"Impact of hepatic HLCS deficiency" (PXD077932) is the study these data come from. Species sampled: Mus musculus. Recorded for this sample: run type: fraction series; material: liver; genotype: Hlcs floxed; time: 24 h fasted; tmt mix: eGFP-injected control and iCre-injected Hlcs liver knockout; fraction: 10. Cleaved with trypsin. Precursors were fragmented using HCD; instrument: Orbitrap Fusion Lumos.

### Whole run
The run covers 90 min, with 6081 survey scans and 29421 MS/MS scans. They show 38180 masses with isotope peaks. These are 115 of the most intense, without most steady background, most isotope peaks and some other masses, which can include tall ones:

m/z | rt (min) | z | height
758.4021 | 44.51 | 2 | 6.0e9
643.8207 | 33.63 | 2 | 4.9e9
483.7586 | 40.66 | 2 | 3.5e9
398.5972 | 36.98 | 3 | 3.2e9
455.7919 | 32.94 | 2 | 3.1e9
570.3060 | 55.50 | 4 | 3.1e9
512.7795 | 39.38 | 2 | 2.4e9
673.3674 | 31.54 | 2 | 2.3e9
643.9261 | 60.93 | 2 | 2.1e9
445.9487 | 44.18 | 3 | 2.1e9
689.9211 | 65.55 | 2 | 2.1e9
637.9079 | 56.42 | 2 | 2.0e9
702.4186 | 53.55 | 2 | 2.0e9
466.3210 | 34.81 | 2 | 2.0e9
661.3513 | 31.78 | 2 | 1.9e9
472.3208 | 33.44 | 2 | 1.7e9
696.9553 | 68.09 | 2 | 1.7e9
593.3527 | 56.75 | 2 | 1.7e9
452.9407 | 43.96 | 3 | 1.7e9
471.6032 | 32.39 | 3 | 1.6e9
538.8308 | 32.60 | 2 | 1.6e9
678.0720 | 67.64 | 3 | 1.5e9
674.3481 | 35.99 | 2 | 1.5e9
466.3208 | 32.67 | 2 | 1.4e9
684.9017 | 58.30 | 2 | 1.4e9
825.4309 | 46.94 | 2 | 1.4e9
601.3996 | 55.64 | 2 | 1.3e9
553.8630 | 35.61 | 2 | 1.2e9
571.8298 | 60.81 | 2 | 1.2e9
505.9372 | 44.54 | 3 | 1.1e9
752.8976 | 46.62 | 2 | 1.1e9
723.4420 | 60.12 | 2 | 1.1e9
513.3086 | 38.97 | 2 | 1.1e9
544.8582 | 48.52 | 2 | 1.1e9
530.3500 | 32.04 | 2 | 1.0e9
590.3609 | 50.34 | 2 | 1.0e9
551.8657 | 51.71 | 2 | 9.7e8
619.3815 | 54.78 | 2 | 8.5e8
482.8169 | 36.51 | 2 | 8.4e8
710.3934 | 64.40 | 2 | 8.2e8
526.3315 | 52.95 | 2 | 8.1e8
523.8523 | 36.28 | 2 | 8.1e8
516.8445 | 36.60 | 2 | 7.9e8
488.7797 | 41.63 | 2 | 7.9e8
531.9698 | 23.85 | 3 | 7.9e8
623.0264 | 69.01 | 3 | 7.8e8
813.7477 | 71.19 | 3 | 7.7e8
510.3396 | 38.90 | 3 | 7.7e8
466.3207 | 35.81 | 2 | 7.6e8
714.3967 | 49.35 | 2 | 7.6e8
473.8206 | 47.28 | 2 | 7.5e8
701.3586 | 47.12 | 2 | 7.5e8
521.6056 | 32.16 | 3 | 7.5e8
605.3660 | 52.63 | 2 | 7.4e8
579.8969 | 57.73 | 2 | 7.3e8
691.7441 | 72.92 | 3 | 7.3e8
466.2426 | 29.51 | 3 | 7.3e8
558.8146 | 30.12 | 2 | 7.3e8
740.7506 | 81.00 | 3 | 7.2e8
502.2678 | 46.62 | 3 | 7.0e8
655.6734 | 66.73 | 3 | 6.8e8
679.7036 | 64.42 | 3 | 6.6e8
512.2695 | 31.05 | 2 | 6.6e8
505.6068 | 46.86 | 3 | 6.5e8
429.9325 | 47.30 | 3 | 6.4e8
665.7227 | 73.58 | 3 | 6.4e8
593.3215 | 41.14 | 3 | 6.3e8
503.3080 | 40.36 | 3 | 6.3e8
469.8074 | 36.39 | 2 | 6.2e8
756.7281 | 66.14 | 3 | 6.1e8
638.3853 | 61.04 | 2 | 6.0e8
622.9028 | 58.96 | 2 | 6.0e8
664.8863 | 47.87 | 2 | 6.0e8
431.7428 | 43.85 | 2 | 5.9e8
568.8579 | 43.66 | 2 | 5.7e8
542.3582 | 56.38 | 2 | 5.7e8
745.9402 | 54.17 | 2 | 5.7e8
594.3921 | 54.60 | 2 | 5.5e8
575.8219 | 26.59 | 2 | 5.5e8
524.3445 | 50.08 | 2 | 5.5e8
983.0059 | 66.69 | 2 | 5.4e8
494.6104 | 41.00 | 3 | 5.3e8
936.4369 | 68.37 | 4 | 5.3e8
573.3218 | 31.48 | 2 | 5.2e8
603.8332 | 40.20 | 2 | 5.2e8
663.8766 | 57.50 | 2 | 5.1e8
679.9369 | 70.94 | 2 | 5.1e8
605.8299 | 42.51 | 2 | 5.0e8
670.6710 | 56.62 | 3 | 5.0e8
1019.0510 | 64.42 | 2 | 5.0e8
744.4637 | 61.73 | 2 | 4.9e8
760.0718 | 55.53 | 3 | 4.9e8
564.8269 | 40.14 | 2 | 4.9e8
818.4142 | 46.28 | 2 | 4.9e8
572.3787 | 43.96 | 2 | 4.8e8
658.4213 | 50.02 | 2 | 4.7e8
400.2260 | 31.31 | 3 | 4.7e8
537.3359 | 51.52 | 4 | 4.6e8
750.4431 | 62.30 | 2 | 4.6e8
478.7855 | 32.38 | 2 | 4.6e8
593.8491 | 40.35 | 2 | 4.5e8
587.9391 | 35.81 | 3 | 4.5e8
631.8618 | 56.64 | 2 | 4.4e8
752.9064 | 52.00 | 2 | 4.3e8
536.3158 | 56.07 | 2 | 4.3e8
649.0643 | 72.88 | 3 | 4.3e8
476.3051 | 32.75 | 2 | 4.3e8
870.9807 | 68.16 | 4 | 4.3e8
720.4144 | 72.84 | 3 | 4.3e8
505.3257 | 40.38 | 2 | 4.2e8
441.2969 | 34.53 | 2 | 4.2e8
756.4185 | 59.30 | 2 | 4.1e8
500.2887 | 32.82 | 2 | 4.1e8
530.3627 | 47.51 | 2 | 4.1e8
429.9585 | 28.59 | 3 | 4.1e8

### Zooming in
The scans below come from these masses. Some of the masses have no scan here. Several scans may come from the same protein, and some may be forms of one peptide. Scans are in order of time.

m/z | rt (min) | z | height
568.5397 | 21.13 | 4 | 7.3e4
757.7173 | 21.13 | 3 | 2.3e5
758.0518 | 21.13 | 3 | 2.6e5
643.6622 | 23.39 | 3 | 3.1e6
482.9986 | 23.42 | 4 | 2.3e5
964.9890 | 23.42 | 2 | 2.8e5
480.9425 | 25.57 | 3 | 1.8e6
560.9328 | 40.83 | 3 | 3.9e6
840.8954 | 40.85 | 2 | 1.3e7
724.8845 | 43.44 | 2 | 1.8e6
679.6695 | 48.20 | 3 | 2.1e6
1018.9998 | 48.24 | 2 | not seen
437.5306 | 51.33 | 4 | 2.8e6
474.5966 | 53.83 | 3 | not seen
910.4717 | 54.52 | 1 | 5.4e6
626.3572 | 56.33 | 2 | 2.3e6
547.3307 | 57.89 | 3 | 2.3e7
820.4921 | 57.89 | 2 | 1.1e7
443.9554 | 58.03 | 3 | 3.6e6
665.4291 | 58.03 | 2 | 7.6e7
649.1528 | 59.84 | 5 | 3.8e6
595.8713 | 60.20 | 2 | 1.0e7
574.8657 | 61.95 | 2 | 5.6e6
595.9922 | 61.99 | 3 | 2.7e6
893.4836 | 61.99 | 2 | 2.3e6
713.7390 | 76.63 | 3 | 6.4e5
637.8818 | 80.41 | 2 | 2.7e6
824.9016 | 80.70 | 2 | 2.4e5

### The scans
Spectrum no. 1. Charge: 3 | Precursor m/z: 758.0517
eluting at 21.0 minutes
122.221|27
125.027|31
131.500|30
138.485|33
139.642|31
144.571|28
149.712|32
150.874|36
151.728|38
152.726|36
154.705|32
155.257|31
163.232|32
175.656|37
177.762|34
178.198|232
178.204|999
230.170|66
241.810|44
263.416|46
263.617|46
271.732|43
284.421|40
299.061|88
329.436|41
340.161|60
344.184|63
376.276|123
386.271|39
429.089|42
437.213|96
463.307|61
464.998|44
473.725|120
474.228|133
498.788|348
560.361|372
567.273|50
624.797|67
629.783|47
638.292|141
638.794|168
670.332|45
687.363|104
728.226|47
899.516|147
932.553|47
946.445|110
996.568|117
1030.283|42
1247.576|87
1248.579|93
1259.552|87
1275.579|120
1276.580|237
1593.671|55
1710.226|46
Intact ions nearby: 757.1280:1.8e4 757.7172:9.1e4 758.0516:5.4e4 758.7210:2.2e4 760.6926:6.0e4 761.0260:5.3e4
Top hit: [+229.1629]-RDADSGDSQNPPNQPSK[+229.1629] via the M+1 peak, 0.99
Source protein: Trans-Golgi network integral membrane protein 1 (Tgoln1, Q62313) (or a close relative)
Assignments:
376.28  y1
463.31  y2
560.36  y3
899.52  y6
996.57  y7
498.79  y7²⁺
567.27  y14³⁺
386.27  b1
687.36  b4
344.18  b4²⁺
946.45  b7
473.73  b7²⁺
1275.58  b10
638.29  b10²⁺
670.33  b4-NH3
629.78  b10-NH3²⁺
1247.58  a10
340.16  internal QNP
437.21  internal QNPP
230.17  whole tag
474.23  b7²⁺ 13C
638.79  b10²⁺ 13C
1248.58  a10 13C
1276.58  b10 13C

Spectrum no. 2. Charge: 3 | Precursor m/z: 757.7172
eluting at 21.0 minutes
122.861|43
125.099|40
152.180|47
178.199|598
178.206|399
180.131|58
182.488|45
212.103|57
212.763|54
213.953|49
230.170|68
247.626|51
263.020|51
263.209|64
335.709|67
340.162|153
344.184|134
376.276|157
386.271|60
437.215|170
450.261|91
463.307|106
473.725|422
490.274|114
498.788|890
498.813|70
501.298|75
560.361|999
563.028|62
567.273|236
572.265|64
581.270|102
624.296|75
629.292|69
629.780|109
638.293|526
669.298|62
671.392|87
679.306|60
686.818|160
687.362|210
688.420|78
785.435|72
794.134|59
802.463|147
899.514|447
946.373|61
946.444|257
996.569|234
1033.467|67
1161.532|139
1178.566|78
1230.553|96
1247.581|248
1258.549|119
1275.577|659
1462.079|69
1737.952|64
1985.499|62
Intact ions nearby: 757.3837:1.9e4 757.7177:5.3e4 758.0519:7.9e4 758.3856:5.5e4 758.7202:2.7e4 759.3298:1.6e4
Top hit: [+229.1629]-RDADSGDSQNPPNQPSK[+229.1629], 0.99
Source protein: Trans-Golgi network integral membrane protein 1 (Tgoln1, Q62313) (or a close relative)
Assignments:
376.28  y1
463.31  y2
560.36  y3
688.42  y4
802.46  y5
899.51  y6
450.26  y6²⁺
996.57  y7
498.79  y7²⁺
567.27  y14³⁺
386.27  b1
501.30  b2
687.36  b4
344.18  b4²⁺
946.44  b7
473.73  b7²⁺
1033.47  b8
1161.53  b9
581.27  b9²⁺
1275.58  b10
638.29  b10²⁺
686.82  b11²⁺
180.13  y1-NH3²⁺
671.39  y4-NH3
335.71  y4-H2O²⁺
785.44  y5-NH3
490.27  y7-NH3²⁺
572.27  b9-H2O²⁺
1258.55  b10-NH3
629.29  b10-H2O²⁺
629.78  b10-NH3²⁺
1247.58  a10
212.10  internal NP
340.16  internal QNP
437.22  internal QNPP
230.17  whole tag

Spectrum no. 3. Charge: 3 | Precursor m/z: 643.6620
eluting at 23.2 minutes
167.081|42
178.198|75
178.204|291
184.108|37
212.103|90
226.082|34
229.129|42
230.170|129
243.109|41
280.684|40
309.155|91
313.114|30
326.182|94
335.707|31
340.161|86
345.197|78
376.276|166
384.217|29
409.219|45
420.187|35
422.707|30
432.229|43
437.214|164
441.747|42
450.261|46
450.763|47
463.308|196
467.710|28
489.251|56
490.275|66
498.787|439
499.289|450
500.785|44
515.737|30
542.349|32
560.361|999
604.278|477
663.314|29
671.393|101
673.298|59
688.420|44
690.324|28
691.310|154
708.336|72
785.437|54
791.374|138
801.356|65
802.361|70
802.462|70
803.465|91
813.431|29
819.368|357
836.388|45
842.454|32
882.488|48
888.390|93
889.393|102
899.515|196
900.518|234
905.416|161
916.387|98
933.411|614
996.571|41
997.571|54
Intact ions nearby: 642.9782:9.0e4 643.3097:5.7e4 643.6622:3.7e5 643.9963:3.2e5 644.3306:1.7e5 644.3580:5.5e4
Compared with scan 2, this peptide measures about 342.17 Da lighter. Shared peaks include that scan's y2, y3, y4, y5, y6, y6²⁺, y7 and y7²⁺. Shifted by that mass: that scan's b4 to 345.20 (b1 here), b7 to 604.28 (b4 here), b8 to 691.31 (b5 here), b9 to 819.37 (b6 here), b10 to 933.41 (b7 here).
Top hit: [+229.1629]-DSGDSQNPPNQPSK[+229.1629], 0.99
Source protein: Trans-Golgi network integral membrane protein 1 (Tgoln1, Q62313) (or a close relative)
Assignments:
376.28  y1
463.31  y2
560.36  y3
280.68  y3²⁺
688.42  y4
802.46  y5
899.52  y6
450.26  y6²⁺
996.57  y7
498.79  y7²⁺
345.20  b1
432.23  b2
489.25  b3
604.28  b4
691.31  b5
819.37  b6
933.41  b7
542.35  y3-H2O
671.39  y4-NH3
335.71  y4-H2O²⁺
785.44  y5-NH3
882.49  y6-NH3
441.75  y6-NH3²⁺
490.28  y7-NH3²⁺
673.30  b5-H2O
801.36  b6-H2O
916.39  b7-NH3
663.31  a5
791.37  a6
905.42  a7
184.11  internal NP-CO
212.10  internal NP
243.11  internal QN
309.16  internal NPP
340.16  internal QNP
437.21  internal QNPP
230.17  whole tag
450.76  y6²⁺ 13C
499.29  y7²⁺ 13C

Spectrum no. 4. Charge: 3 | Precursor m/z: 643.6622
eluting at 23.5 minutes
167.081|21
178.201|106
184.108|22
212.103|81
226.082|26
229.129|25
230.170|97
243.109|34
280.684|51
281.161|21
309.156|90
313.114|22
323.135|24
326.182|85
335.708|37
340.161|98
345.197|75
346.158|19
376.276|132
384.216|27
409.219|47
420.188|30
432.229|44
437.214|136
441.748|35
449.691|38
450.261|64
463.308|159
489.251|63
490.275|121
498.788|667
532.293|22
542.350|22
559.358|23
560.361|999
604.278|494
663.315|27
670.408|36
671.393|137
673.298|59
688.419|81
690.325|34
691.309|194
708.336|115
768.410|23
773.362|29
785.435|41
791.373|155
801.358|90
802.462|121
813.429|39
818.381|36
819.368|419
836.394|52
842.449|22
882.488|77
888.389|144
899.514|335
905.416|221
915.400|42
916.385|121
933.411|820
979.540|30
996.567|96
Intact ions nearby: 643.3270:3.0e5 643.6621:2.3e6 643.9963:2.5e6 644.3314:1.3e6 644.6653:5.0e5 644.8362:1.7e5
Same precursor as scan 3 and at about the same time. Recurring here: scan 3's y3, y3²⁺, y4, y5, y6, y6²⁺, y7 and y7²⁺.
Top hit: [+229.1629]-DSGDSQNPPNQPSK[+229.1629], 0.99
Source protein: Trans-Golgi network integral membrane protein 1 (Tgoln1, Q62313) (or a close relative)
Assignments:
376.28  y1
463.31  y2
560.36  y3
280.68  y3²⁺
688.42  y4
802.46  y5
899.51  y6
450.26  y6²⁺
996.57  y7
498.79  y7²⁺
345.20  b1
432.23  b2
489.25  b3
604.28  b4
691.31  b5
819.37  b6
933.41  b7
542.35  y3-H2O
670.41  y4-H2O
671.39  y4-NH3
335.71  y4-H2O²⁺
785.44  y5-NH3
882.49  y6-NH3
441.75  y6-NH3²⁺
979.54  y7-NH3
490.28  y7-NH3²⁺
673.30  b5-H2O
801.36  b6-H2O
915.40  b7-H2O
916.39  b7-NH3
663.32  a5
791.37  a6
905.42  a7
184.11  internal NP-CO
212.10  internal NP
243.11  internal QN
309.16  internal NPP
340.16  internal QNP
437.21  internal QNPP
230.17  whole tag

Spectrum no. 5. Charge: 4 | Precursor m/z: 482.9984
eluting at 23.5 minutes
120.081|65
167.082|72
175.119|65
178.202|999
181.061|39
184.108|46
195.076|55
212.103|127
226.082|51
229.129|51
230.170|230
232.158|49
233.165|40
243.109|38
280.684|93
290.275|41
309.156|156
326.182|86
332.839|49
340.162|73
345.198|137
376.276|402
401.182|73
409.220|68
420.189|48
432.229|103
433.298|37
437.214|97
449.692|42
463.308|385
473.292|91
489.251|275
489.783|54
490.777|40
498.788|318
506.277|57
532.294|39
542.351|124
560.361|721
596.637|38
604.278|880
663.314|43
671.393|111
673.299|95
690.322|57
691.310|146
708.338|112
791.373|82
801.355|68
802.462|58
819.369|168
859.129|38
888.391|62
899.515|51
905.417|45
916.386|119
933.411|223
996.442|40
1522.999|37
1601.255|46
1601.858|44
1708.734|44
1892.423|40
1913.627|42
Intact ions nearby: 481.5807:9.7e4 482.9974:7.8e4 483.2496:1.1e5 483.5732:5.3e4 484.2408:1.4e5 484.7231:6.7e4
The same neutral mass as scan 4, at another charge and at about the same time. Recurring here: that scan's b7, y1, y2, y3, y3²⁺, y5, y6 and y7²⁺.
Top hit: [+229.1629]-DSGDSQNPPNQPSK[+229.1629], 0.99
Source protein: Trans-Golgi network integral membrane protein 1 (Tgoln1, Q62313) (or a close relative)
Assignments:
376.28  y1
463.31  y2
232.16  y2²⁺
560.36  y3
280.68  y3²⁺
802.46  y5
899.52  y6
498.79  y7²⁺
345.20  b1
432.23  b2
489.25  b3
604.28  b4
691.31  b5
819.37  b6
933.41  b7
542.35  y3-H2O
671.39  y4-NH3
489.78  y7-H2O²⁺
673.30  b5-H2O
801.36  b6-H2O
916.39  b7-NH3
663.31  a5
791.37  a6
905.42  a7
184.11  internal NP-CO
212.10  internal NP
243.11  internal QN
309.16  internal NPP
340.16  internal QNP
437.21  internal QNPP
230.17  whole tag

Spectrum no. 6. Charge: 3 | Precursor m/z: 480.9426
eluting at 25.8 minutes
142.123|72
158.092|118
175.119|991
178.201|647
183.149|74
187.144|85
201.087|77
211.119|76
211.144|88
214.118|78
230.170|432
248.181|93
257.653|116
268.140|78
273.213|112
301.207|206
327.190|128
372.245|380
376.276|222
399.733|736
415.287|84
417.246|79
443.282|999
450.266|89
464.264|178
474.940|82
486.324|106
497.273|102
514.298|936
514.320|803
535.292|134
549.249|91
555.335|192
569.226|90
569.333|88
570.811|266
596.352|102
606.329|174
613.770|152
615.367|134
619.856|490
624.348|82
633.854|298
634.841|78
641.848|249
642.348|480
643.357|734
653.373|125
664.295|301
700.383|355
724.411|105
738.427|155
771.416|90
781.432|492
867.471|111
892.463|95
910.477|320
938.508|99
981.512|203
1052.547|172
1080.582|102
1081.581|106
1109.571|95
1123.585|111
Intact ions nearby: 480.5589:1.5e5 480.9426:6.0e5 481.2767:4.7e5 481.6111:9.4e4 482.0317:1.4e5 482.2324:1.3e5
Top hit: [+229.1629]-AAAAEGARPLER, 0.99
Source protein: Mannosyl-oligosaccharide glucosidase (Mogs, Q80UM7)
Assignments:
175.12  y1
417.25  y3
514.30  y4
257.65  y4²⁺
399.73  y7²⁺
535.29  y10²⁺
570.81  y11²⁺
301.21  b1
372.25  b2
443.28  b3
514.32  b4
643.36  b5
700.38  b6
771.42  b7
464.26  b8²⁺
569.33  b10²⁺
633.85  b11²⁺
158.09  y1-NH3
497.27  y4-NH3
653.37  y5-NH3
327.19  y5-NH3²⁺
724.41  y6-NH3
781.43  y7-NH3
981.51  y9-NH3
1052.55  y10-NH3
1123.59  y11-NH3
273.21  a1
415.29  a3
486.32  a4
615.37  a5
474.94  p-H2O³⁺
183.15  internal PL-CO
201.09  internal AE
211.14  internal PL
214.12  internal AAA
230.17  whole tag

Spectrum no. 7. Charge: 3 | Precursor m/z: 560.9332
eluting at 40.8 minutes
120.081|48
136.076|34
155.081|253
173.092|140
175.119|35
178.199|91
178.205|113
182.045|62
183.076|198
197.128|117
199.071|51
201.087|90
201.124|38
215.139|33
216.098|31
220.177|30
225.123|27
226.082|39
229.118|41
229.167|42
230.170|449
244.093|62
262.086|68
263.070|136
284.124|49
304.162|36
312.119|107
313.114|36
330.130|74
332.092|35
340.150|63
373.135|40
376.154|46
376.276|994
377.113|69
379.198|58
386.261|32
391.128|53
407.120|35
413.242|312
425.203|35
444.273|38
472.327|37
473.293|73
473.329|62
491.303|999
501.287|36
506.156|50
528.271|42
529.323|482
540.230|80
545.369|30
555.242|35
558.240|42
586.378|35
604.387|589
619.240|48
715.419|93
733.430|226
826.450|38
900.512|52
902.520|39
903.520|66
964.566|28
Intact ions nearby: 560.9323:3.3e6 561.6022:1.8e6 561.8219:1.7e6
Top hit: EAELDM[+15.9949]NEELDK[+229.1629], 0.99
Source protein: Platelet-activating factor acetylhydrolase IB subunit beta (Pafah1b1, P63005)
Assignments:
376.28  y1
491.30  y2
604.39  y3
733.43  y4
201.09  b2
330.13  b3
558.24  b5
473.29  y2-H2O
586.38  y3-H2O
715.42  y4-H2O
183.08  b2-H2O
312.12  b3-H2O
425.20  b4-H2O
540.23  b5-H2O
173.09  a2
201.12  internal LD-CO
216.10  internal NE-CO
226.08  internal NE-H2O
229.12  internal LD
244.09  internal NE
262.09  internal M[+15.9949]N
263.07  internal DM[+15.9949]
373.14  internal NEE
376.15  internal LDM[+15.9949]
377.11  internal DM[+15.9949]N
391.13  internal M[+15.9949]NE
506.16  internal DM[+15.9949]NE
230.17  whole tag

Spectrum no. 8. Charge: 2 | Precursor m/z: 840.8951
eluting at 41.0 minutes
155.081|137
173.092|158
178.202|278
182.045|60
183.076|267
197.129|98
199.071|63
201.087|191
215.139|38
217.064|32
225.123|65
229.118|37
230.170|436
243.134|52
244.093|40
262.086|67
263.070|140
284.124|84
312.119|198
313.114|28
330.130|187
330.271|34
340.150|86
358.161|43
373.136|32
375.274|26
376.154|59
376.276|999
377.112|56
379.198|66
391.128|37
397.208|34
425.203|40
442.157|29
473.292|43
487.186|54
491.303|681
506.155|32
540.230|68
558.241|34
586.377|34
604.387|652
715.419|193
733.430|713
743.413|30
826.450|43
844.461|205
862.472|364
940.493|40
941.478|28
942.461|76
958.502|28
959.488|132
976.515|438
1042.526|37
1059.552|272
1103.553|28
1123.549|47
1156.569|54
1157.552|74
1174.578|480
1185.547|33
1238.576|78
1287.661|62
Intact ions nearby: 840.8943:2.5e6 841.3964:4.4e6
Same neutral mass as scan 7, in a different charge state and at about the same time. The peaks in common include that scan's b2, b3, b5, y1, y2, y3 and y4.
Top hit: EAELDM[+15.9949]NEELDK[+229.1629], 0.99
Source protein: Platelet-activating factor acetylhydrolase IB subunit beta (Pafah1b1, P63005)
Assignments:
376.28  y1
491.30  y2
604.39  y3
733.43  y4
862.47  y5
976.52  y6
1123.55  y7
1238.58  y8
201.09  b2
330.13  b3
558.24  b5
473.29  y2-H2O
586.38  y3-H2O
715.42  y4-H2O
844.46  y5-H2O
958.50  y6-H2O
959.49  y6-NH3
1059.55  y7-CH4SO
1174.58  y8-CH4SO
1287.66  y9-CH4SO
183.08  b2-H2O
312.12  b3-H2O
425.20  b4-H2O
540.23  b5-H2O
173.09  a2
215.14  internal EL-CO
225.12  internal EL-H2O
229.12  internal LD
243.13  internal EL
244.09  internal NE
262.09  internal M[+15.9949]N
263.07  internal DM[+15.9949]
340.15  internal ELD-H2O
358.16  internal ELD
373.14  internal NEE
376.15  internal LDM[+15.9949]
377.11  internal DM[+15.9949]N
391.13  internal M[+15.9949]NE
506.16  internal DM[+15.9949]NE
230.17  whole tag

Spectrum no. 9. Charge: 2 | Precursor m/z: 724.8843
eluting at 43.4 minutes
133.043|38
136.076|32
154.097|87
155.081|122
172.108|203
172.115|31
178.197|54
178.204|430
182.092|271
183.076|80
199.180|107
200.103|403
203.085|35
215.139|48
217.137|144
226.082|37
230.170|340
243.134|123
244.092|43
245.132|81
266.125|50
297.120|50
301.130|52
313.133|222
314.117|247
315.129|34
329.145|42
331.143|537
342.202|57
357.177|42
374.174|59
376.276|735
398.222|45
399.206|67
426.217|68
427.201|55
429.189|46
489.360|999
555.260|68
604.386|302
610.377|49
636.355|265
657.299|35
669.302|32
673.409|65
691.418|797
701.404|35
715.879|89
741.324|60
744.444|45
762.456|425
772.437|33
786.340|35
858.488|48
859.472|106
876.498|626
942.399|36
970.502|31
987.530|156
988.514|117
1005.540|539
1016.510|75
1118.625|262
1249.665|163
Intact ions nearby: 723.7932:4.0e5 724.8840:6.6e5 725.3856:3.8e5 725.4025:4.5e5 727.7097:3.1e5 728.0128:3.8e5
Top hit: QAMLENASDIK[+229.1629], 0.99
Source protein: ATP-binding cassette sub-family F member 1 (Abcf1, Q6P542)
Assignments:
376.28  y1
489.36  y2
604.39  y3
691.42  y4
762.46  y5
876.50  y6
1005.54  y7
1118.63  y8
1249.67  y9
200.10  b2
331.14  b3
673.41  y4-H2O
744.44  y5-H2O
858.49  y6-H2O
859.47  y6-NH3
987.53  y7-H2O
988.51  y7-NH3
182.09  b2-H2O
183.08  b2-NH3
313.13  b3-H2O
314.12  b3-NH3
426.22  b4-H2O
427.20  b4-NH3
555.26  b5-H2O
669.30  b6-H2O
741.32  b7-NH3
942.40  b9-H2O
172.11  a2
715.88  p-H2O²⁺
203.09  internal AM
215.14  internal LE-CO
217.14  internal ML-CO
226.08  internal EN-H2O
243.13  internal LE
244.09  internal EN
245.13  internal ML
297.12  internal ENA-H2O
315.13  internal ENA
357.18  internal LEN
374.17  internal MLE
230.17  whole tag

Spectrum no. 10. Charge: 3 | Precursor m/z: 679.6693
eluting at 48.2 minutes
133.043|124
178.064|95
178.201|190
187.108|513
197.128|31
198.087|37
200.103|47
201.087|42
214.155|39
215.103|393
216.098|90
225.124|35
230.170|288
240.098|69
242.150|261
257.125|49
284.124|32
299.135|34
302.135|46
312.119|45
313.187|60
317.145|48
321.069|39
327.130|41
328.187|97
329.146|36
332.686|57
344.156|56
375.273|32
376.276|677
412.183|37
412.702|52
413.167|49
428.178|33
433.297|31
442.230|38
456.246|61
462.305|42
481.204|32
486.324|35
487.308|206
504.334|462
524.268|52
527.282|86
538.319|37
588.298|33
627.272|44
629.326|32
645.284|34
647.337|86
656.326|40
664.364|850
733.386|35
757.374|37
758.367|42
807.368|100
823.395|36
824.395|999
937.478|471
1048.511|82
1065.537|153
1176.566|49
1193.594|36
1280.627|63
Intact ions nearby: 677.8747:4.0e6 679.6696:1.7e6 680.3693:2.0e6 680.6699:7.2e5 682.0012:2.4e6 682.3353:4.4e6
Top hit: DVLQAETSQQLC[+57.0215]C[+57.0215]QK[+229.1629], 0.99
Source protein: Sorting nexin-6 (Snx6, Q6P8X1)
Assignments:
376.28  y1
504.33  y2
664.36  y3
332.69  y3²⁺
824.40  y4
412.70  y4²⁺
937.48  y5
1065.54  y6
1193.59  y7
1280.63  y8
215.10  b2
328.19  b3
456.25  b4
527.28  b5
656.33  b6
757.37  b7
486.32  y2-H2O
487.31  y2-NH3
647.34  y3-NH3
807.37  y4-NH3
1048.51  y6-NH3
1176.57  y7-NH3
187.11  a2
198.09  internal SQ-H2O
200.10  internal QA
201.09  internal AE
214.16  internal LQ-CO
216.10  internal SQ
242.15  internal LQ
257.13  internal QQ
284.12  internal AET-H2O
299.14  internal TSQ-H2O
302.14  internal AET
313.19  internal LQA
317.15  internal TSQ
321.07  internal C[+57.0215]C[+57.0215]
329.15  internal QAE
344.16  internal SQQ
442.23  internal LQAE
133.04  imm(C(cam))
230.17  whole tag

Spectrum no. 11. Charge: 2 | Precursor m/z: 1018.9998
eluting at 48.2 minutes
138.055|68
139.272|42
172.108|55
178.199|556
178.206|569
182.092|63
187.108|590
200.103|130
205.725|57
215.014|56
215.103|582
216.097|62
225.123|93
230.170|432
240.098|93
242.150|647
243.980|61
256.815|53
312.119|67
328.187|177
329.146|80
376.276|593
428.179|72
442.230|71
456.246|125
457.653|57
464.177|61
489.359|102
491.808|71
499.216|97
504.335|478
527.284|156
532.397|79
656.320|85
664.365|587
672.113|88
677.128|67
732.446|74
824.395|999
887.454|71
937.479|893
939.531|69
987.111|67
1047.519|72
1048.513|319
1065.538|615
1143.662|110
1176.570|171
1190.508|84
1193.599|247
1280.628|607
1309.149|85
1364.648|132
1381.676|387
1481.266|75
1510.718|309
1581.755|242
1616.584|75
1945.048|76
The same neutral mass as scan 10, at another charge and at about the same time. The peaks in common include scan 10's y1, y2, y3, y4, y5, y6, y7 and y8.
Top hit: DVLQAETSQQLC[+57.0215]C[+57.0215]QK[+229.1629], 0.99
Source protein: Sorting nexin-6 (Snx6, Q6P8X1)
Assignments:
376.28  y1
504.34  y2
664.37  y3
824.40  y4
937.48  y5
1065.54  y6
1193.60  y7
1280.63  y8
1381.68  y9
1510.72  y10
1581.76  y11
215.10  b2
328.19  b3
456.25  b4
527.28  b5
656.32  b6
1048.51  y6-NH3
1176.57  y7-NH3
1364.65  y9-NH3
187.11  a2
172.11  internal QA-CO
200.10  internal QA
216.10  internal SQ
242.15  internal LQ
329.15  internal QAE
442.23  internal LQAE
230.17  whole tag

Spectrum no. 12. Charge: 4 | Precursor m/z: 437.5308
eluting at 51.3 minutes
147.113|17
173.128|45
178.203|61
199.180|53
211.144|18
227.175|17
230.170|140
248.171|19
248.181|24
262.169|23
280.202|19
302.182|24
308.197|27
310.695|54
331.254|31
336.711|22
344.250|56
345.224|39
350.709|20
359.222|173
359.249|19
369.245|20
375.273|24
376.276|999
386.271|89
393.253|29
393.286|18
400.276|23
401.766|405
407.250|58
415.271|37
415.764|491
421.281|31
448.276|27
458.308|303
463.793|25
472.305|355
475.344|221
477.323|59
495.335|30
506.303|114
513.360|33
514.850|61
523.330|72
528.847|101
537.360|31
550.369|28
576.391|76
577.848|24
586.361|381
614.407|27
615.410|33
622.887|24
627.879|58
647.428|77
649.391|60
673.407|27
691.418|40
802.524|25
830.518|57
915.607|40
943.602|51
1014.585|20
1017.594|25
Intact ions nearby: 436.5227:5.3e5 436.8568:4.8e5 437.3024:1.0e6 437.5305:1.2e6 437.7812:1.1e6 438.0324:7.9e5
Top hit: [+229.1629]-RHPPLLLDTVK[+229.1629], 0.99
Source protein: Peroxisomal membrane protein 11A (Pex11a, Q9Z211)
Assignments:
376.28  y1
475.34  y2
576.39  y3
691.42  y4
386.27  b1
523.33  b2
262.17  b2²⁺
310.70  b3²⁺
359.22  b4²⁺
830.52  b5
415.76  b5²⁺
943.60  b6
472.31  b6²⁺
528.85  b7²⁺
586.36  b8²⁺
359.25  y1-NH3
673.41  y4-H2O
506.30  b2-NH3
302.18  b3-NH3²⁺
350.71  b4-NH3²⁺
407.25  b5-NH3²⁺
463.79  b6-NH3²⁺
577.85  b8-NH3²⁺
627.88  b9-H2O²⁺
495.34  a2
802.52  a5
915.61  a6
199.18  internal LL-CO
211.14  internal PL
227.18  internal LL
308.20  internal PPL
421.28  internal PPLL
649.39  internal PPLLLD
230.17  whole tag

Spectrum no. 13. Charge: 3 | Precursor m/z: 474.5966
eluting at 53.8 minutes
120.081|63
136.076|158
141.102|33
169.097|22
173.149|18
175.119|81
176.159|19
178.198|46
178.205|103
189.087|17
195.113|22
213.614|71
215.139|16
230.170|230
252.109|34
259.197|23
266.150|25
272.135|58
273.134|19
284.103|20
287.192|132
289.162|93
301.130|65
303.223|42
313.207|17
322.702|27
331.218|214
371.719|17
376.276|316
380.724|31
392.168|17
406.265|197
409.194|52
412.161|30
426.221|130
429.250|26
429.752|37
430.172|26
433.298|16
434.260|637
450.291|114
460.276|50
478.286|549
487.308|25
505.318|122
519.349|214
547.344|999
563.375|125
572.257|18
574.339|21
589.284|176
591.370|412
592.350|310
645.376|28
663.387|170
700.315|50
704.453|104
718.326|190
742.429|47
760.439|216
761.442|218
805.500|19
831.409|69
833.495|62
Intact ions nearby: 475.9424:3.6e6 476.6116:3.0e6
Top hit: [+229.1629]-TFLLEYHNR, 0.99
Source protein: Sorting nexin-6 (Snx6, Q6P8X1)
Assignments:
175.12  y1
289.16  y2
426.22  y3
213.61  y3²⁺
589.28  y4
718.33  y5
831.41  y6
331.22  b1
478.29  b2
591.37  b3
704.45  b4
833.50  b5
272.14  y2-NH3
409.19  y3-NH3
572.26  y4-NH3
700.32  y5-H2O
460.28  b2-H2O
303.22  a1
450.29  a2
563.38  a3
805.50  a5
412.16  internal EYH-H2O
430.17  internal EYH
120.08  imm(F)
136.08  imm(Y)
230.17  whole tag

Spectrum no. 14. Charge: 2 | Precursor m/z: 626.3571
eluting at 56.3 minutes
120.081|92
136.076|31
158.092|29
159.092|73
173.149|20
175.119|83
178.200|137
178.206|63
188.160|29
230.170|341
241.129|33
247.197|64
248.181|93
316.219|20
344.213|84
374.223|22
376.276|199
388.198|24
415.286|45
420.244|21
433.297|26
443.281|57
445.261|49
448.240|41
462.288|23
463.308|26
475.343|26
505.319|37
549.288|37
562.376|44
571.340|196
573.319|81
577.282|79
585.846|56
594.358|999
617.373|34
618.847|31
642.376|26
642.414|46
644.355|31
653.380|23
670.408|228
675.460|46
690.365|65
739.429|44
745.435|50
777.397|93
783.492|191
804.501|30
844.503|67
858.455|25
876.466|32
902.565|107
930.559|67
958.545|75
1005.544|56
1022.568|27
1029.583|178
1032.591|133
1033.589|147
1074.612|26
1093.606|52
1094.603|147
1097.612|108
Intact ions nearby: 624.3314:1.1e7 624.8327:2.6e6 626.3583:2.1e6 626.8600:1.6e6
Top hit: [+229.1629]-NVQVLFM[+15.9949]R, 0.99
Source protein: 5-oxoprolinase (Oplah, Q8K010)
Assignments:
175.12  y1
344.21  b1
443.28  b2
571.34  b3
670.41  b4
783.49  b5
930.56  b6
158.09  y1-NH3
617.37  y5-CH4SO
745.44  y6-CH4SO
844.50  y7-CH4SO
653.38  b4-NH3
316.22  a1
415.29  a2
642.41  a4
902.57  a6
594.36  p-CH4SO²⁺
120.08  imm(F)
230.17  whole tag

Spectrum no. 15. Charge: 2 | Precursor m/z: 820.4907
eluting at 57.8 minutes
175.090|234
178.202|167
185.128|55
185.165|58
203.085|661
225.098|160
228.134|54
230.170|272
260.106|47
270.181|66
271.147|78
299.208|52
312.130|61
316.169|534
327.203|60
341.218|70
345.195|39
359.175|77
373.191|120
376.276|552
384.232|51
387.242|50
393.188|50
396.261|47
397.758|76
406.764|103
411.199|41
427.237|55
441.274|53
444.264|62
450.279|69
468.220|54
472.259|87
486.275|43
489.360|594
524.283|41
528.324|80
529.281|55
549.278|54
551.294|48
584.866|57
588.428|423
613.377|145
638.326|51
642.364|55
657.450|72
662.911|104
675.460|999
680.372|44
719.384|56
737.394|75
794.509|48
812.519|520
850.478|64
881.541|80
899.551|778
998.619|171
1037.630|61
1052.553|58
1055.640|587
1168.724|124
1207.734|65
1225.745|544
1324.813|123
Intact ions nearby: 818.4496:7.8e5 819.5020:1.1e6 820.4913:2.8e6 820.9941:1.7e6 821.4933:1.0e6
Top hit: MALVGLGVSHSVLK[+229.1629], 0.99
Source protein: Cytochrome b-c1 complex subunit 2, mitochondrial (Uqcrc2, Q9DB77)
Assignments:
376.28  y1
489.36  y2
588.43  y3
675.46  y4
812.52  y5
899.55  y6
998.62  y7
1055.64  y8
528.32  y8²⁺
1168.72  y9
584.87  y9²⁺
1225.75  y10
613.38  y10²⁺
1324.81  y11
662.91  y11²⁺
203.09  b2
316.17  b3
472.26  b5
642.36  b7
1052.55  b11
657.45  y4-H2O
794.51  y5-H2O
881.54  y6-H2O
1037.63  y8-H2O
1207.73  y10-H2O
175.09  a2
444.26  a5
185.13  internal AL
225.10  internal SH
228.13  internal GLG
270.18  internal LVG
312.13  internal SHS
327.20  internal VGLG
341.22  internal ALVG
411.20  internal VSHS
230.17  whole tag

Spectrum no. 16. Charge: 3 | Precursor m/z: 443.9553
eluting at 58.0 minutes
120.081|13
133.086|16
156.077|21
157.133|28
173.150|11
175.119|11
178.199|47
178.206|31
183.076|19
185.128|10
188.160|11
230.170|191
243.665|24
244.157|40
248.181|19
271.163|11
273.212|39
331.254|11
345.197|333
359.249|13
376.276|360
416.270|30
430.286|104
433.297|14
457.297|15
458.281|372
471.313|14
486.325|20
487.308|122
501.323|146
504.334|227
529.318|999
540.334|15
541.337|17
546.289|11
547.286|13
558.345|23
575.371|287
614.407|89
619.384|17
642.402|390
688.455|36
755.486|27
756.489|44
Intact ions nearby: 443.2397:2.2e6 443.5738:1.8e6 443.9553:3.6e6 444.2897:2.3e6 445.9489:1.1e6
Top hit: [+229.1629]-DLAIIAQK[+229.1629], 0.99
Source protein: Arsenite methyltransferase (As3mt, Q91WU5)
Assignments:
376.28  y1
504.33  y2
575.37  y3
688.46  y4
345.20  b1
458.28  b2
529.32  b3
642.40  b4
755.49  b5
359.25  y1-NH3
486.33  y2-H2O
487.31  y2-NH3
244.16  y2-NH3²⁺
558.35  y3-NH3
430.29  a2
501.32  a3
614.41  a4
157.13  internal LA-CO
185.13  internal LA
230.17  whole tag

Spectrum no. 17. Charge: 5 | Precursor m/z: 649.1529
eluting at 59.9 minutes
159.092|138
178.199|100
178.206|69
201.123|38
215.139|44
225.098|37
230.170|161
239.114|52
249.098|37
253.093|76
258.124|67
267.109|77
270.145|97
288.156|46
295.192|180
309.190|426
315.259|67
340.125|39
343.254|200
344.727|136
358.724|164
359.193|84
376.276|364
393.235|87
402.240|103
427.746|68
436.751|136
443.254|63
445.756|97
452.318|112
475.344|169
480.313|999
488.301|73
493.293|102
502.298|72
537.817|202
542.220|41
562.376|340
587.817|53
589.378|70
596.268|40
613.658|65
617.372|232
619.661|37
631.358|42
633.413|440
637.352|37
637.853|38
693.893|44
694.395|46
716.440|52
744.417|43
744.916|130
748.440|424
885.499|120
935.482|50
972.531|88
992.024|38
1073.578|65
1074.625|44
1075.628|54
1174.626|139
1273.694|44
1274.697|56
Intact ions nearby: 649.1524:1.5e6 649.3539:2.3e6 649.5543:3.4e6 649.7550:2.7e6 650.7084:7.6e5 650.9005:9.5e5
Top hit: [+229.1629]-LHHVSSLAWLDEHTLVTTSHDASVK[+229.1629], 0.99
Source protein: WD repeat-containing protein 1 (Wdr1, O88342)
Assignments:
376.28  y1
475.34  y2
562.38  y3
633.41  y4
748.44  y5
885.50  y6
443.25  y6²⁺
972.53  y7
1073.58  y8
1174.63  y9
587.82  y9²⁺
1273.69  y10
637.35  y10²⁺
693.89  y11²⁺
744.42  y12²⁺
343.25  b1
480.31  b2
617.37  b3
309.19  b3²⁺
716.44  b4
358.72  b4²⁺
402.24  b5²⁺
445.76  b6²⁺
502.30  b7²⁺
1074.63  b8
537.82  b8²⁺
744.92  b11²⁺
393.24  b5-H2O²⁺
436.75  b6-H2O²⁺
493.29  b7-H2O²⁺
315.26  a1
452.32  a2
589.38  a3
201.12  internal SL
215.14  internal TL
225.10  internal SH
239.11  internal HT
249.10  internal EH-H2O
253.09  internal HD
258.12  internal AW
267.11  internal EH
270.15  internal SSL-H2O
288.16  internal SSL
340.13  internal SHD
359.19  internal SSLA
159.09  imm(W)
230.17  whole tag
637.85  y10²⁺ 13C
694.40  y11²⁺ 13C
1075.63  b8 13C
1274.70  y10 13C

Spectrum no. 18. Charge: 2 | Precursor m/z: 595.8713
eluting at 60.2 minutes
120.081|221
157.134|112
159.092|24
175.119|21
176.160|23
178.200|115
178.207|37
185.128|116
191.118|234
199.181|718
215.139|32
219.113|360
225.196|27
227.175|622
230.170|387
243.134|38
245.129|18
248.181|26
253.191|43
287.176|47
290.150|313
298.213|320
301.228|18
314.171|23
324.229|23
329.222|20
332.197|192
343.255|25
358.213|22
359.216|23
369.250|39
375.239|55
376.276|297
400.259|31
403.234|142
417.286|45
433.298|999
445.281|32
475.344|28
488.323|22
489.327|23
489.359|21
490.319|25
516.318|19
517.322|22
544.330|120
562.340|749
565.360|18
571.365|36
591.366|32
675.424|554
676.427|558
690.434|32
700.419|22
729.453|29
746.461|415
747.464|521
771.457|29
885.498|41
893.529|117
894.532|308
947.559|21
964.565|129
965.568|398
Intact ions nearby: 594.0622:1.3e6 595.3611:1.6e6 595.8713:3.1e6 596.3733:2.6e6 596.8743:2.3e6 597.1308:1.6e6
Top hit: IIAFALEGK[+229.1629], 0.99
Source protein: Trans-Golgi network integral membrane protein 1 (Tgoln1, Q62313) (or a close relative)
Assignments:
376.28  y1
433.30  y2
562.34  y3
675.42  y4
746.46  y5
893.53  y6
964.57  y7
227.18  b2
298.21  b3
445.28  b4
516.32  b5
544.33  y3-H2O
199.18  a2
417.29  a4
488.32  a5
157.13  internal IA-CO
185.13  internal IA
191.12  internal AF-CO
215.14  internal LE-CO
219.11  internal AF
243.13  internal LE
290.15  internal AFA
314.17  internal ALE
332.20  internal IAF
403.23  internal IAFA
120.08  imm(F)
230.17  whole tag

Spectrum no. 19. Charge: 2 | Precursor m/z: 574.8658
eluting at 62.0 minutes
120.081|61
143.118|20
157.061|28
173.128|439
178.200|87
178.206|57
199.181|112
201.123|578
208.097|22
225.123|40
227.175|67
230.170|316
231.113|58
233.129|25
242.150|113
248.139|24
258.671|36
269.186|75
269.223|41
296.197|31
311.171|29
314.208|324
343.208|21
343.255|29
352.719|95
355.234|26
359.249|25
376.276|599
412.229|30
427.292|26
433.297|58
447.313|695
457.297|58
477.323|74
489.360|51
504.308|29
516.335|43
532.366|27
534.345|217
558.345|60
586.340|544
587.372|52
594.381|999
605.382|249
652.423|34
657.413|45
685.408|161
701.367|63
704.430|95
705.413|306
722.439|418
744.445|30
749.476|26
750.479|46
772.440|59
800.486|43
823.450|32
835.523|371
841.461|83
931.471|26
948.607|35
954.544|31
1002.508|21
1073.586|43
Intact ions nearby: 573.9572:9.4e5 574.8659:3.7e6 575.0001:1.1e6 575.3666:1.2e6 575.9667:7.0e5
Top hit: SLILQFAK[+229.1629], 0.99
Source protein: 6-phosphofructo-2-kinase/fructose-2,6-bisphosphatase 1 (Pfkfb1, P70266)
Assignments:
376.28  y1
447.31  y2
594.38  y3
722.44  y4
835.52  y5
948.61  y6
201.12  b2
314.21  b3
427.29  b4
359.25  y1-NH3
704.43  y4-H2O
705.41  y4-NH3
296.20  b3-H2O
173.13  a2
199.18  internal LI-CO
227.18  internal LI
242.15  internal LQ
355.23  internal ILQ
120.08  imm(F)
230.17  whole tag

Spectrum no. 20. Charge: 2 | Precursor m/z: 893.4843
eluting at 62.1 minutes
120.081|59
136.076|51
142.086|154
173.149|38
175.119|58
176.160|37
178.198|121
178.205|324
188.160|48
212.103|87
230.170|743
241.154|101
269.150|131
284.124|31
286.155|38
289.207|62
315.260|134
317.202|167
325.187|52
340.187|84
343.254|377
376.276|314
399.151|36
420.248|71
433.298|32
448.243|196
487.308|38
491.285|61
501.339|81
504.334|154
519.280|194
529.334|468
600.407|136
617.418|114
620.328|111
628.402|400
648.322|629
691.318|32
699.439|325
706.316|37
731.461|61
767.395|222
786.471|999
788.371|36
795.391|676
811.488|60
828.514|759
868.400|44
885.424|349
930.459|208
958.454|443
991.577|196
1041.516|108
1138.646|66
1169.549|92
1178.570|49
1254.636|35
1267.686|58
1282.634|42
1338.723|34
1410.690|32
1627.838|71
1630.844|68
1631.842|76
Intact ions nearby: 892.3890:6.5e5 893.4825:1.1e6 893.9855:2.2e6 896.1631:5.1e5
Top hit: [+229.1629]-SMAEFYPNLQK[+229.1629], 0.99
Source protein: StAR-related lipid transfer protein 5 (Stard5, Q9EPQ7)
Assignments:
376.28  y1
504.33  y2
617.42  y3
731.46  y4
828.51  y5
991.58  y6
1138.65  y7
1267.69  y8
1338.72  y9
317.20  b1
448.24  b2
519.28  b3
648.32  b4
795.39  b5
958.45  b6
1169.55  b8
1282.63  b9
1410.69  b10
487.31  y2-NH3
811.49  y5-NH3
289.21  a1
420.25  a2
491.29  a3
620.33  a4
767.40  a5
930.46  a6
1254.64  a9
212.10  internal PN
325.19  internal PNL
120.08  imm(F)
136.08  imm(Y)
230.17  whole tag

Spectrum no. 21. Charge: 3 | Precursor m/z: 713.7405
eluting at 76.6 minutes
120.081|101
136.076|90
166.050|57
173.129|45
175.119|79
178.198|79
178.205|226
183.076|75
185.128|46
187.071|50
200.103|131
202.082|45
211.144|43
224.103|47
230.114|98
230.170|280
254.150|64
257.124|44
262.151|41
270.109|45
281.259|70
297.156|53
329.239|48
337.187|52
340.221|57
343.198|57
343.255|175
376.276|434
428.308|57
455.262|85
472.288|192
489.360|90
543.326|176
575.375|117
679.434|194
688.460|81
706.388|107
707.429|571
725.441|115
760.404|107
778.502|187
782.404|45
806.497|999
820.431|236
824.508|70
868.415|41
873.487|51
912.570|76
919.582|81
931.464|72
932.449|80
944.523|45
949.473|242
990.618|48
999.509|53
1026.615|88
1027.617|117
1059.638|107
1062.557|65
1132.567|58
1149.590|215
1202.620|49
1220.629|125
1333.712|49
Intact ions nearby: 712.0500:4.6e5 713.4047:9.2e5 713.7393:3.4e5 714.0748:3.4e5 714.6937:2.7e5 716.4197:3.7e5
Top hit: [+229.1629]-LPN[-17.0265]GLVIASLENYAPLSR, 0.70 / none of these, 0.30
Source protein: Cytochrome b-c1 complex subunit 2, mitochondrial (Uqcrc2, Q9DB77), if the peptide is right
Assignments:
175.12  y1
262.15  y2
472.29  y4
543.33  y5
706.39  y6
820.43  y7
949.47  y8
1062.56  y9
1149.59  y10
1220.63  y11
1333.71  y12
343.26  b1
707.43  b5
806.50  b6
919.58  b7
990.62  b8
455.26  y4-NH3
931.46  y8-H2O
932.45  y8-NH3
1132.57  y10-NH3
1202.62  y11-H2O
1059.64  b9-H2O
679.43  a5
778.50  a6
185.13  internal IA
211.14  internal PL
136.08  imm(Y)
230.17  whole tag

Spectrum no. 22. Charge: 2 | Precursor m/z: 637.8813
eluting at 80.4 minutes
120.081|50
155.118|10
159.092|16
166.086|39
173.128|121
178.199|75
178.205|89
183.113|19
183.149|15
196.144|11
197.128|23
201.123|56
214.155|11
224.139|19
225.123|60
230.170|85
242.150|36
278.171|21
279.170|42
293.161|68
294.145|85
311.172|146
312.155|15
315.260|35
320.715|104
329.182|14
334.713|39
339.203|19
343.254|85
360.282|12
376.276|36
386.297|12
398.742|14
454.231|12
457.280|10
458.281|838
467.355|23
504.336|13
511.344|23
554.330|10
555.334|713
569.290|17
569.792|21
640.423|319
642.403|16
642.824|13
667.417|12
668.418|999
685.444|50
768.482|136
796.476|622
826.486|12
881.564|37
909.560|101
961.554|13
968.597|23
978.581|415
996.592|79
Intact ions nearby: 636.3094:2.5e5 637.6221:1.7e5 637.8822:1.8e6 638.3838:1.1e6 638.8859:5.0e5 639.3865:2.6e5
Top hit: [+229.1629]-LDPIQLSIF, 0.99
Source protein: 5-oxoprolinase (Oplah, Q8K010)
Assignments:
166.09  y1
279.17  y2
343.25  b1
458.28  b2
555.33  b3
668.42  b4
796.48  b5
909.56  b6
996.59  b7
978.58  b7-H2O
315.26  a1
640.42  a4
768.48  a5
881.56  a6
968.60  a7
173.13  internal LS-CO
183.11  internal LS-H2O
201.12  internal LS
214.16  internal IQ-CO
242.15  internal IQ
311.17  internal QLS-H2O
329.18  internal QLS
339.20  internal PIQ
454.23  internal DPIQ
120.08  imm(F)
230.17  whole tag

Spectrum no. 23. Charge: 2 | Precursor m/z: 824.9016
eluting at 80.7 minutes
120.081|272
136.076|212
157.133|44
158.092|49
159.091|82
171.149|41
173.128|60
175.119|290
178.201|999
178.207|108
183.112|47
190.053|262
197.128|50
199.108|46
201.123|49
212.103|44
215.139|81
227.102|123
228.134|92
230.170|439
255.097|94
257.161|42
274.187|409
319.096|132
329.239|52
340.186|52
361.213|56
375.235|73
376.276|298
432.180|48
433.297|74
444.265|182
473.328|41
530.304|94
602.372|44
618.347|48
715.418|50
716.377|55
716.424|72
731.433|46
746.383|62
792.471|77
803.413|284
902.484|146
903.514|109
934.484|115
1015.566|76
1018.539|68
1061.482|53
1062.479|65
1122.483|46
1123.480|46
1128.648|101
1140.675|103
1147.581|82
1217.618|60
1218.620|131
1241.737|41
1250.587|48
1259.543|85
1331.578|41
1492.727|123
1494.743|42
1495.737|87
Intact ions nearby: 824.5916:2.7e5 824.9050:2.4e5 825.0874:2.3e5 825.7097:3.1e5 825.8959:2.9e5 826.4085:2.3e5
Top hit: [+42.0106]-M[+15.9949]ELAEDWLVESLR, 0.90
Source protein: Integrator complex assembly factor WDR73 (Wdr73, Q9CWR1)
Assignments:
175.12  y1
375.24  y3
716.42  y6
1217.62  y10
190.05  b1
319.10  b2
432.18  b3
158.09  y1-NH3
255.10  b2-CH4SO
159.09  imm(W)

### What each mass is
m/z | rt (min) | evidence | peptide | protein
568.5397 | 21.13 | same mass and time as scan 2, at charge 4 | [+229.1629]-RDADSGDSQNPPNQPSK[+229.1629] | Tgoln1 (or a close relative)
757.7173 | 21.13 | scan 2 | [+229.1629]-RDADSGDSQNPPNQPSK[+229.1629] | Tgoln1 (or a close relative)
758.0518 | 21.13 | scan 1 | [+229.1629]-RDADSGDSQNPPNQPSK[+229.1629] via the M+1 peak | Tgoln1 (or a close relative)
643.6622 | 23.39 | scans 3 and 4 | [+229.1629]-DSGDSQNPPNQPSK[+229.1629] | Tgoln1 (or a close relative)
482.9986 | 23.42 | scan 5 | [+229.1629]-DSGDSQNPPNQPSK[+229.1629] | Tgoln1 (or a close relative)
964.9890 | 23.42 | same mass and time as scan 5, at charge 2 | [+229.1629]-DSGDSQNPPNQPSK[+229.1629] | Tgoln1 (or a close relative)
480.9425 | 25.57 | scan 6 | [+229.1629]-AAAAEGARPLER | Mogs
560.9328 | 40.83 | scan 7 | EAELDM[+15.9949]NEELDK[+229.1629] | Pafah1b1
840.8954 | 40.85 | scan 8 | EAELDM[+15.9949]NEELDK[+229.1629] | Pafah1b1
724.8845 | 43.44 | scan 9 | QAMLENASDIK[+229.1629] | Abcf1
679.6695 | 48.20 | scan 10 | DVLQAETSQQLC[+57.0215]C[+57.0215]QK[+229.1629] | Snx6
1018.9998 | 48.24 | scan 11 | DVLQAETSQQLC[+57.0215]C[+57.0215]QK[+229.1629] | Snx6
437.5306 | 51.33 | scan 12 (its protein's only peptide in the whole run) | [+229.1629]-RHPPLLLDTVK[+229.1629] | Pex11a (rests on one peptide)
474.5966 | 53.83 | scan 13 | [+229.1629]-TFLLEYHNR | Snx6
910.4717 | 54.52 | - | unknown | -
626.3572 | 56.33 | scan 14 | [+229.1629]-NVQVLFM[+15.9949]R | Oplah
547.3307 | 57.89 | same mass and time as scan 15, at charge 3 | MALVGLGVSHSVLK[+229.1629] | Uqcrc2
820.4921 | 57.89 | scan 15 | MALVGLGVSHSVLK[+229.1629] | Uqcrc2
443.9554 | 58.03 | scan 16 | [+229.1629]-DLAIIAQK[+229.1629] | As3mt
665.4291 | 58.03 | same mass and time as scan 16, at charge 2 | [+229.1629]-DLAIIAQK[+229.1629] | As3mt
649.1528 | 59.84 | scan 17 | [+229.1629]-LHHVSSLAWLDEHTLVTTSHDASVK[+229.1629] | Wdr1
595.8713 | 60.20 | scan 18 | IIAFALEGK[+229.1629] | Tgoln1 (or a close relative)
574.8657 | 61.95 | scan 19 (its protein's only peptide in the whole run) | SLILQFAK[+229.1629] | Pfkfb1 (rests on one peptide)
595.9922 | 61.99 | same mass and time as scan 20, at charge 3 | [+229.1629]-SMAEFYPNLQK[+229.1629] | Stard5
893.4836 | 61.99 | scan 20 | [+229.1629]-SMAEFYPNLQK[+229.1629] | Stard5
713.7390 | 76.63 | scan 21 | [+229.1629]-LPN[-17.0265]GLVIASLENYAPLSR (uncertain) | Uqcrc2, if the peptide is right
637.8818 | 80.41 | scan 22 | [+229.1629]-LDPIQLSIF | Oplah
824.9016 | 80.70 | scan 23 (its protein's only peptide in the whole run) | [+42.0106]-M[+15.9949]ELAEDWLVESLR | Wdr73 (rests on one peptide)

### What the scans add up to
- Scans 1, 2, 3, 4, 5 and 18: 3 peptides of Trans-Golgi network integral membrane protein 1 (Tgoln1, Q62313). These scans cover residues 24-40 and 325-333 of its 353 residues. Each could also come from a close relative.
- Scans 10, 11 and 13: 2 peptides of Sorting nexin-6 (Snx6, Q6P8X1). These scans cover residues 215-223 and 336-350 of its 406 residues.
- Scans 14 and 22: 2 peptides of 5-oxoprolinase (Oplah, Q8K010). These scans cover residues 262-269 and 733-741 of its 1288 residues.